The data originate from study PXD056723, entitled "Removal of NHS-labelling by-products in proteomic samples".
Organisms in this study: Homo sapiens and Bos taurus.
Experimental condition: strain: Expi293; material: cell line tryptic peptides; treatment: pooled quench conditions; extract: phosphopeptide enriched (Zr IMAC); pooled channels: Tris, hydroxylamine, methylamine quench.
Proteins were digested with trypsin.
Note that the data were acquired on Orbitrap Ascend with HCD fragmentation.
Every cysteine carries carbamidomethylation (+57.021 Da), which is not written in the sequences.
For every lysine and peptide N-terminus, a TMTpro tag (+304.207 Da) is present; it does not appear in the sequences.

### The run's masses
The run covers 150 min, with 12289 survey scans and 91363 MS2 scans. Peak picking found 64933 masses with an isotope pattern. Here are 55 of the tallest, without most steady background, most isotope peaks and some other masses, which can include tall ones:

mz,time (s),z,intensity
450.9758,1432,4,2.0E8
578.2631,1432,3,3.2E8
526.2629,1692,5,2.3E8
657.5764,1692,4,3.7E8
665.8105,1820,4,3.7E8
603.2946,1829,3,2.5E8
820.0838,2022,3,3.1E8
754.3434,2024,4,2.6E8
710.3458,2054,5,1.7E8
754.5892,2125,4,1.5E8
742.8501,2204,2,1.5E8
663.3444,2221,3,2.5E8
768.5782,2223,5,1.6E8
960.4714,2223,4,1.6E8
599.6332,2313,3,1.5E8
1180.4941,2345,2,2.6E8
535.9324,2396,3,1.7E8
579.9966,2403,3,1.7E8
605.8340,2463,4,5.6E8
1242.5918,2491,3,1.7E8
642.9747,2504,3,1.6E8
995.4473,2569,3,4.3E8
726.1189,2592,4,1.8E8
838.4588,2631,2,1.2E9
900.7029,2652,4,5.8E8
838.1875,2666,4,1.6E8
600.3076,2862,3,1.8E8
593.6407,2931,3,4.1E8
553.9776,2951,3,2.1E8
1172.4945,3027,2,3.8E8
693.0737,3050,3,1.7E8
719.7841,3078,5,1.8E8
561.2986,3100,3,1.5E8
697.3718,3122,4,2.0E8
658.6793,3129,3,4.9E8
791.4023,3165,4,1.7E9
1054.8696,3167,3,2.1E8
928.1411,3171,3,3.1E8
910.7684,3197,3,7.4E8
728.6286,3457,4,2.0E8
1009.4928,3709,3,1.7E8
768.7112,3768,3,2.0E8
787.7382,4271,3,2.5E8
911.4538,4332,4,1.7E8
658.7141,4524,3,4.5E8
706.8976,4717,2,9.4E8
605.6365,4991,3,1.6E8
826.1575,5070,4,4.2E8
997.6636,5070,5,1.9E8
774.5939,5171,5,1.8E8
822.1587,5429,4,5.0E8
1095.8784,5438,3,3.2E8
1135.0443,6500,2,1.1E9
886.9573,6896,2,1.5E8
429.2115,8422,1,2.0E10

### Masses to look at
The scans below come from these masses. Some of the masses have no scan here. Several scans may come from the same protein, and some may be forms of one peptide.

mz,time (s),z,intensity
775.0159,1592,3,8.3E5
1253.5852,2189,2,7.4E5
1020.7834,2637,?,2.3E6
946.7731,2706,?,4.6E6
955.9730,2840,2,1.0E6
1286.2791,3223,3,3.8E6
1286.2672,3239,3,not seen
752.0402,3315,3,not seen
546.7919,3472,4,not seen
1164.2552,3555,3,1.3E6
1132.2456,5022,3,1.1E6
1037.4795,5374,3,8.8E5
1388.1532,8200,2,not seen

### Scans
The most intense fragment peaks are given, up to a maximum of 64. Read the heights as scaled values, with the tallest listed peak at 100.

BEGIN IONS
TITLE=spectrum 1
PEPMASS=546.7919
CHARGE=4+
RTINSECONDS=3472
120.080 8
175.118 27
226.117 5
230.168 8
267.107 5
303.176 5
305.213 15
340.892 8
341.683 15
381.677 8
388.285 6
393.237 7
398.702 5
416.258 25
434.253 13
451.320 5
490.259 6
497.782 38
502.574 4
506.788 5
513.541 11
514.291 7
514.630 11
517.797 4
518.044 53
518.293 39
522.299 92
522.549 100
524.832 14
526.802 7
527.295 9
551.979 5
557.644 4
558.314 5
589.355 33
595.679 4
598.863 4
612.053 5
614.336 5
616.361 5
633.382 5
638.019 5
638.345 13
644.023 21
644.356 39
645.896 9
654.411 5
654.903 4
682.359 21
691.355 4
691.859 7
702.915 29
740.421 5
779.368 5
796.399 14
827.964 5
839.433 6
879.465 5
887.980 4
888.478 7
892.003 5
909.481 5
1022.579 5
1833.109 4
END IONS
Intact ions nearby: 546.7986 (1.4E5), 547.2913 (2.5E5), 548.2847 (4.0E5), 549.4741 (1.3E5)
Assignment: ELS(ph)KELNHEIQR (99%)
Identified fragments:
- y1+, 175.118
- y2+, 303.176
- whole tag, 305.213
- y5++, 341.683
- y6++, 398.702
- y3+, 416.258
- b1+, 434.253
- prec-H3PO4++++, 522.299
- prec-H3PO4++++ isotope, 522.549
- b4-H3PO4++, 524.832
- y4-H2O+, 527.295
- b5-H3PO4++, 589.355
- b3-H3PO4+, 616.361
- b5++, 638.345
- b6-H3PO4++, 645.896
- y5+, 682.359
- b7-H3PO4++, 702.915
- y6-NH3+, 779.368
- y6+, 796.399
- y7+, 909.481

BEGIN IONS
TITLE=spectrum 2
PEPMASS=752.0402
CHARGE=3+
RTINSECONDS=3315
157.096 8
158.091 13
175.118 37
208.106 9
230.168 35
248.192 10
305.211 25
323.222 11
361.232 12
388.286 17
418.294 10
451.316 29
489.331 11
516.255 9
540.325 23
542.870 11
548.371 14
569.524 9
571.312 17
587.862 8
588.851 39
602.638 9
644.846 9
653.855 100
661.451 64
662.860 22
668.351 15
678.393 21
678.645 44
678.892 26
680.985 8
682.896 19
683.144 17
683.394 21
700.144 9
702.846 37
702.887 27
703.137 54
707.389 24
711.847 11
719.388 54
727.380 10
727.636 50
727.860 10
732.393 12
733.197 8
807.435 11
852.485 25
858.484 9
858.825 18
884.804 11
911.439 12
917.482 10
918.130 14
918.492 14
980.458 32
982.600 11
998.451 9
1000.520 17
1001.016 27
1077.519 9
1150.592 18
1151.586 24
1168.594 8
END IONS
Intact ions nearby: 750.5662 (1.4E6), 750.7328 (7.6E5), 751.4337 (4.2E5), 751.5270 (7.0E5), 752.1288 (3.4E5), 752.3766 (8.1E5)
Assignment: FSEQDS(ph)PPPSHPLK (98%)
Identified fragments:
- whole tag, 305.211
- y1+, 451.316
- int(PPPSH), 516.255
- y7++, 540.325
- y8++, 588.851
- y3+, 661.451
- b3+, 668.351
- prec-H3PO4+++, 719.388
- b5+, 911.439
- b6-H3PO4+, 980.458
- y6+, 982.600

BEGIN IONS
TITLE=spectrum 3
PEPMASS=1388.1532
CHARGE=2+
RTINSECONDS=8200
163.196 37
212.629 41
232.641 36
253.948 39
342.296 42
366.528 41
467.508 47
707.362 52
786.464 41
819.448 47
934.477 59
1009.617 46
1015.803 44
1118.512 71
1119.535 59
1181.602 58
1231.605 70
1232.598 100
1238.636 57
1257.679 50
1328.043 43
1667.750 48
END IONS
Assignment: no peptide assigned

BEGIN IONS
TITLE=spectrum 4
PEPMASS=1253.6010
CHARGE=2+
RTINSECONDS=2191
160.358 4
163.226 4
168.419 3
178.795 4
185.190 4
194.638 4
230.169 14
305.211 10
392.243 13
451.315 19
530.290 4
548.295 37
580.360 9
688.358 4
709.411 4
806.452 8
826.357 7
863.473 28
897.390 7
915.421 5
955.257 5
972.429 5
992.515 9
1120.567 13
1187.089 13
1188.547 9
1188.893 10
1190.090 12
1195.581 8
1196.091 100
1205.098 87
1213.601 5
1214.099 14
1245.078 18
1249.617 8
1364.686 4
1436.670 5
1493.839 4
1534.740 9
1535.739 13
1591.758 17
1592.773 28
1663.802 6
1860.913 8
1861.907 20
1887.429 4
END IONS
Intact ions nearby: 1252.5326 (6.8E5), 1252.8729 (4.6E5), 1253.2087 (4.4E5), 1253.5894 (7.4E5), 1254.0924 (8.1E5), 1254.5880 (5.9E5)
Assignment: SSS(ph)PTAGPSTEGAEGPEEK (85%); alternatively SS(ph)SPTAGPSTEGAEGPEEK (5%)
The site of the modification is ambiguous.
Identified fragments for the first candidate:
- whole tag, 305.211
- b1+, 392.243
- y1+, 451.315
- b3-H3PO4+, 548.295
- y2+, 580.360
- y3+, 709.411
- y4+, 806.452
- b5-H2O+, 826.357
- y5+, 863.473
- b6-H2O+, 897.390
- b6+, 915.421
- b7+, 972.429
- y6+, 992.515
- y8+, 1120.567
- prec-NH3++, 1245.078
- y9+, 1249.617
- y12+, 1534.740
- y12+ isotope, 1535.739
- y13+, 1591.758
- y13+ isotope, 1592.773
- y16+, 1860.913

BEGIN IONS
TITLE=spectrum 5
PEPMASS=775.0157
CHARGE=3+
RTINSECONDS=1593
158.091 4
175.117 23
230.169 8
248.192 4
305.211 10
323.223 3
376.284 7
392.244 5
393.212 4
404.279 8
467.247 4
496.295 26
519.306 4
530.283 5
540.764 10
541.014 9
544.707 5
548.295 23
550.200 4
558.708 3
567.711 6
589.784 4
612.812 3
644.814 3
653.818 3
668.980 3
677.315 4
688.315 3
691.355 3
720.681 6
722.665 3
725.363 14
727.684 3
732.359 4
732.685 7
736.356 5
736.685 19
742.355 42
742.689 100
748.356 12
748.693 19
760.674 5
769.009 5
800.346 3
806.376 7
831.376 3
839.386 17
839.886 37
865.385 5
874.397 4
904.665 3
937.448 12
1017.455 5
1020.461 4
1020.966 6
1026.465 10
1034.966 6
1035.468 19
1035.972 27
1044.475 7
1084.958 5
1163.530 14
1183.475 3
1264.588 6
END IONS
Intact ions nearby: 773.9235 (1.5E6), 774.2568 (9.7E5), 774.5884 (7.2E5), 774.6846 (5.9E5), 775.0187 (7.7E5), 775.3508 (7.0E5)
Assignment: SSS(ph)PCRTPEPDNDAHLR (85%); alternatively SS(ph)SPCRTPEPDNDAHLR (15%)
The site of the modification is ambiguous.
Identified fragments for the first candidate:
- y1-NH3+, 158.091
- y1+, 175.117
- whole tag, 305.211
- b1+, 392.244
- y4+, 496.295
- b3-H3PO4+, 548.295
- b9-H3PO4++, 644.814
- y6+, 725.363
- prec-H3PO4+++, 742.355
- prec-H3PO4+++ isotope, 742.689
- prec-H2O+++, 769.009
- y14++, 839.386
- b13-H3PO4++, 865.385
- y8+, 937.448
- y10+, 1163.530
- y11+, 1264.588

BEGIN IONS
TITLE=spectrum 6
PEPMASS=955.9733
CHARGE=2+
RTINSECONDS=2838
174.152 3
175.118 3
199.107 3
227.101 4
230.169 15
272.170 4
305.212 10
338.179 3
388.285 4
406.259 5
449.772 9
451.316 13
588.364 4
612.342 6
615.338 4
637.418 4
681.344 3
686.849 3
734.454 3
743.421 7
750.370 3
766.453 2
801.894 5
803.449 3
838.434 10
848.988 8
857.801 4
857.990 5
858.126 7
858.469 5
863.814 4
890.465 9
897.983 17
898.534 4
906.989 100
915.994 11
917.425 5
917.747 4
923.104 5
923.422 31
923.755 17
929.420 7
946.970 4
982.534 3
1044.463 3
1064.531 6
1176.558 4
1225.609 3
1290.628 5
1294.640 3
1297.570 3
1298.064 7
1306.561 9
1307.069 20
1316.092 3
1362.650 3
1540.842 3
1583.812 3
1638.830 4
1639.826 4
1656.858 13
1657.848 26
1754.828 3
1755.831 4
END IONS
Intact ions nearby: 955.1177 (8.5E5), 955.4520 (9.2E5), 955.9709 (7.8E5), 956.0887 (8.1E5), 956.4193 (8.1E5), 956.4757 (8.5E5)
Assignment: TLS(ph)NESEESVK (99%)
Identified fragments:
- whole tag, 305.212
- b1+, 406.259
- y1+, 451.316
- b3-H3PO4+, 588.364
- y3+, 637.418
- y4+, 766.453
- prec-H3PO4++, 906.989
- b5+, 929.420
- prec-H2O++, 946.970
- y6+, 982.534
- b8-H3PO4+, 1176.558
- y8+, 1225.609
- y9-H3PO4+, 1294.640
- b10-H3PO4+, 1362.650

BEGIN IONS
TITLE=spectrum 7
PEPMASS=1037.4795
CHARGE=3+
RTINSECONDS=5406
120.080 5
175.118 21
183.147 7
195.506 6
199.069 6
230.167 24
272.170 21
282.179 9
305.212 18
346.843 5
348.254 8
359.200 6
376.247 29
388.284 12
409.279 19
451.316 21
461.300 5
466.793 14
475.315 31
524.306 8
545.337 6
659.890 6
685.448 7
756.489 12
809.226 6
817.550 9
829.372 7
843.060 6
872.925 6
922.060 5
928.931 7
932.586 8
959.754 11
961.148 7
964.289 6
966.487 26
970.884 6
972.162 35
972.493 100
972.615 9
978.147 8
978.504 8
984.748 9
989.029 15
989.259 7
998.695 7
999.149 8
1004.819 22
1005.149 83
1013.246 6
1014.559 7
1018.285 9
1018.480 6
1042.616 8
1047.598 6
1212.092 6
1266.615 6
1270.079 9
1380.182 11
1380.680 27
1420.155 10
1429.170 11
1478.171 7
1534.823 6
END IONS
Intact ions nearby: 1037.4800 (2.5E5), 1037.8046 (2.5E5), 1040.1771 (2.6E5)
Assignment: AVPIAVADEGES(ph)ES(ph)EDDDLKPR (90%)
Identified fragments:
- y1+, 175.118
- y2+, 272.170
- int(PIA), 282.179
- whole tag, 305.212
- a1+, 348.254
- b1+, 376.247
- y4++, 409.279
- y5++, 466.793
- b2+, 475.315
- y6++, 524.306
- b4+, 685.448
- b5+, 756.489
- y4+, 817.550
- y5+, 932.586
- y13++, 970.884
- prec-H3PO4+++, 1004.819
- y6+, 1047.598

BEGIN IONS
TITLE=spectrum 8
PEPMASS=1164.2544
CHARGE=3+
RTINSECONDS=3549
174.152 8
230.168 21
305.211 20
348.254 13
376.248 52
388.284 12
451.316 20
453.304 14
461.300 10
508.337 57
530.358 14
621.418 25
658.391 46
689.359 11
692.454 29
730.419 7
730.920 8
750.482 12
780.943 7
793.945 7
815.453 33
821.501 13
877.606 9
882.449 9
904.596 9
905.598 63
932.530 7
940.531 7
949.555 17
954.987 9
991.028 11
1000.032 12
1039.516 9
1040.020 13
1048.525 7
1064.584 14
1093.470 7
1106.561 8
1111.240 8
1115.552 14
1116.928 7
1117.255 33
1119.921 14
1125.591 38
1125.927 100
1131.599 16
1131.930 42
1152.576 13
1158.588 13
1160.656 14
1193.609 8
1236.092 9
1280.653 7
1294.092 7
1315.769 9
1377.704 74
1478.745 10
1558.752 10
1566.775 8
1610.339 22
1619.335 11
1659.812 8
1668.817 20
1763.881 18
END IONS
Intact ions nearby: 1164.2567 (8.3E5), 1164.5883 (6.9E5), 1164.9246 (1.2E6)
Assignment: APKPPTDGSTS(ph)PTSTPSEDQEALGK (98%)
Identified fragments:
- whole tag, 305.211
- a1+, 348.254
- b1+, 376.248
- y1+, 451.316
- b3++, 453.304
- y2+, 508.337
- int(PK), 530.358
- y3+, 621.418
- b7++, 658.391
- y10++, 689.359
- y4+, 692.454
- b9++, 730.419
- b9++ isotope, 730.920
- b10++, 780.943
- b11-H3PO4++, 815.453
- y5+, 821.501
- a3+, 877.606
- y14++, 882.449
- b3+, 905.598
- y6-NH3+, 932.530
- int(PKPPTD), 940.531
- y6+, 949.555
- b13-NH3++, 954.987
- y18-H3PO4++, 1039.516
- y18-H3PO4++ isotope, 1040.020
- b15-H2O++, 1048.525
- y7+, 1064.584
- prec-H3PO4+++, 1131.599
- prec-H3PO4+++ isotope, 1131.930
- prec-NH3+++, 1158.588
- y8+, 1193.609
- y9+, 1280.653
- b7+, 1315.769
- y10+, 1377.704
- y11+, 1478.745
- y14+, 1763.881

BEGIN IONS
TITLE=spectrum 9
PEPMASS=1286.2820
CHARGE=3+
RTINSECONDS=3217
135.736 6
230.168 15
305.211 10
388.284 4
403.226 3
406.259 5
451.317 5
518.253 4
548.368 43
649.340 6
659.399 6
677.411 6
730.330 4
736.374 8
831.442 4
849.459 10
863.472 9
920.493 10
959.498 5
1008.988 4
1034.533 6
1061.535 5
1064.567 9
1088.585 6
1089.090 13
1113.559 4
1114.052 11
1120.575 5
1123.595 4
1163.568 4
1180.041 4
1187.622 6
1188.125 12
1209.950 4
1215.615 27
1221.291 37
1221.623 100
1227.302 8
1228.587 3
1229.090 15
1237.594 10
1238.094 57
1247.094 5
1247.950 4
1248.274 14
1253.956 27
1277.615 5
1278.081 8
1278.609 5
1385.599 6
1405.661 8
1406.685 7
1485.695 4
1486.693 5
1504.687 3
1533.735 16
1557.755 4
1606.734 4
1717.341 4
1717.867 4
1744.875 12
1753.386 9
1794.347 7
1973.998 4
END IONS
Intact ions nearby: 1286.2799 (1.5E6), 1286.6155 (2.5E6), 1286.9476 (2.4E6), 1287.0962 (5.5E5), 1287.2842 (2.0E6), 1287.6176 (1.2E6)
Assignment: TENSLANENQQPIKS(ph)EPES(ph)EGEEPK (99%)
Identified fragments:
- whole tag, 305.211
- b1+, 406.259
- y1+, 451.317
- y2+, 548.368
- b3+, 649.340
- y3-H2O+, 659.399
- y3+, 677.411
- b4+, 736.374
- b5-H2O+, 831.442
- b5+, 849.459
- y5+, 863.472
- b6+, 920.493
- b7+, 1034.533
- y7-H3PO4+, 1061.535
- b14++, 1088.585
- b14++ isotope, 1089.090
- y14-H3PO4++, 1113.559
- y14-H3PO4++ isotope, 1114.052
- b8+, 1163.568
- b16-H3PO4++, 1187.622
- b16-H3PO4++ isotope, 1188.125
- b9+, 1277.615
- b9+ isotope, 1278.609
- y9+, 1385.599
- b10+, 1405.661
- y20++, 1504.687
- b11+, 1533.735

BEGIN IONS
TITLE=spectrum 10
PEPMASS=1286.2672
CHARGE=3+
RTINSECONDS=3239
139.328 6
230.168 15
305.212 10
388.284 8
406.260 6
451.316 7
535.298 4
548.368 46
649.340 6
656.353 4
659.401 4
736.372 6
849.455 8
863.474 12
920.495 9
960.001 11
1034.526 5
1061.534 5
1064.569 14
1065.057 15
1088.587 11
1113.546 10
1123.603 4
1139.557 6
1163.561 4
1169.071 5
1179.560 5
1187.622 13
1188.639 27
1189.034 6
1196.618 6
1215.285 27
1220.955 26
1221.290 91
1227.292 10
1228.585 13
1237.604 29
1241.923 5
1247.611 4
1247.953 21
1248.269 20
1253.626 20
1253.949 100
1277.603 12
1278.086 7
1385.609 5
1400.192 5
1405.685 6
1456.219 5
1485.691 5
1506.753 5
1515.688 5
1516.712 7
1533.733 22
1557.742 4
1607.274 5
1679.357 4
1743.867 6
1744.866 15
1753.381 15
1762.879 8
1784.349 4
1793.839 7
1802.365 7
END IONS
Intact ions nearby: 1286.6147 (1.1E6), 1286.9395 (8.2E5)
Same precursor as scan 9 and at about the same time. The peaks in common include that scan's b9+, b10+, b11+, b14++, y1+, y2+, y5+ and y9+.
Assignment: TENSLANENQQPIKS(ph)EPES(ph)EGEEPK (99%)
Identified fragments:
- whole tag, 305.212
- b1+, 406.260
- y1+, 451.316
- b2+, 535.298
- y2+, 548.368
- b3+, 649.340
- y3-H2O+, 659.401
- b4+, 736.372
- b5+, 849.455
- y5+, 863.474
- b6+, 920.495
- b7+, 1034.526
- y7-H3PO4+, 1061.534
- b14++, 1088.587
- y14-H3PO4++, 1113.546
- b15-NH3++, 1163.561
- b16-H3PO4++, 1187.622
- prec-H3PO4+++, 1253.626
- b9+, 1277.603
- y9+, 1385.609
- b10+, 1405.685
- b11-NH3+, 1516.712
- b11+, 1533.733
- b13+, 1743.867

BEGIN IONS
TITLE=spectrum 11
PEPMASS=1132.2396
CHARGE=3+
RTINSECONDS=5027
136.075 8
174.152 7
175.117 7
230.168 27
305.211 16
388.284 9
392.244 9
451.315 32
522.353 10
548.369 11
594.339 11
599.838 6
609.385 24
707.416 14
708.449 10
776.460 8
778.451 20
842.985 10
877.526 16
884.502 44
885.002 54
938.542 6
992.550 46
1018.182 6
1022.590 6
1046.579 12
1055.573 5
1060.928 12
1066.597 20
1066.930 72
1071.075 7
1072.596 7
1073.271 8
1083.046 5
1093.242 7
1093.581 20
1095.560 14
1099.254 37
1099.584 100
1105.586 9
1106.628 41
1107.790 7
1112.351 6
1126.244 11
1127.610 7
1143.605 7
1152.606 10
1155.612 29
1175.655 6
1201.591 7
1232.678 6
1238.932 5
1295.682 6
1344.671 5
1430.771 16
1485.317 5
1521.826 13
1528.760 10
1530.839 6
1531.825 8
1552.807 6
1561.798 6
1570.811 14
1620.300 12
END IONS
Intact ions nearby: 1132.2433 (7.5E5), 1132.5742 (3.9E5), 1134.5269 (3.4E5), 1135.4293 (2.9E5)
Assignment: STTLAVDYPKT(ph)PTGS(ph)PATEVSAK isolated at M+1 (98%)
Identified fragments:
- imm(Y), 136.075
- whole tag, 305.211
- b1+, 392.244
- y1+, 451.315
- y2+, 522.353
- b3+, 594.339
- y3+, 609.385
- b4+, 707.416
- y4+, 708.449
- b5+, 778.451
- b10++, 842.985
- b6+, 877.526
- b11-H3PO4++, 884.502
- b11-H3PO4++ isotope, 885.002
- y6+, 938.542
- b7+, 992.550
- y15-H3PO4++, 1071.075
- b15-H3PO4++, 1095.560
- prec-H3PO4+++, 1099.254
- prec-H3PO4+++ isotope, 1099.584
- y8+, 1106.628
- prec-NH3+++, 1126.244
- y16-H3PO4++, 1152.606
- b8+, 1155.612
- y9-H3PO4+, 1175.655
- y16++, 1201.591
- y10-H3PO4+, 1232.678
- y12-H3PO4+, 1430.771
- y12+, 1528.760

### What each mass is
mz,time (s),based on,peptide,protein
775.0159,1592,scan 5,SSS(ph)PCRTPEPDNDAHLR (site uncertain),USP20
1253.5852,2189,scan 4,SSS(ph)PTAGPSTEGAEGPEEK (site uncertain),KDM2B
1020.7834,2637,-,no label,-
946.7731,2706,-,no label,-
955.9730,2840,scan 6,TLS(ph)NESEESVK,KDM2B
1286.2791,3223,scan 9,TENSLANENQQPIKS(ph)EPES(ph)EGEEPK,KDM2B
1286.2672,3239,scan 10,TENSLANENQQPIKS(ph)EPES(ph)EGEEPK,KDM2B
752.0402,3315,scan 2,FSEQDS(ph)PPPSHPLK,USP20
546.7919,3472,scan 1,ELS(ph)KELNHEIQR,KDM2B
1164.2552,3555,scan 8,APKPPTDGSTS(ph)PTSTPSEDQEALGK,KDM2B
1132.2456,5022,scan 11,STTLAVDYPKT(ph)PTGS(ph)PATEVSAK isolated at M+1,KDM2B
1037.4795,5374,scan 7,AVPIAVADEGES(ph)ES(ph)EDDDLKPR,USP20
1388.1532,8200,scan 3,no label,-

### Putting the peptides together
- Scans 1, 4, 6, 8, 9, 10 and 11: 6 peptides of Lysine-specific demethylase 2B (KDM2B, Q8NHM5). These scans cover residues 435-459, 472-505, 912-930 and 949-985 of its 1336 residues.
- Scans 2, 5 and 7: 3 peptides of Ubiquitin carboxyl-terminal hydrolase 20 (USP20, Q9Y2K6). These scans cover residues 107-142 and 371-387 of its 914 residues.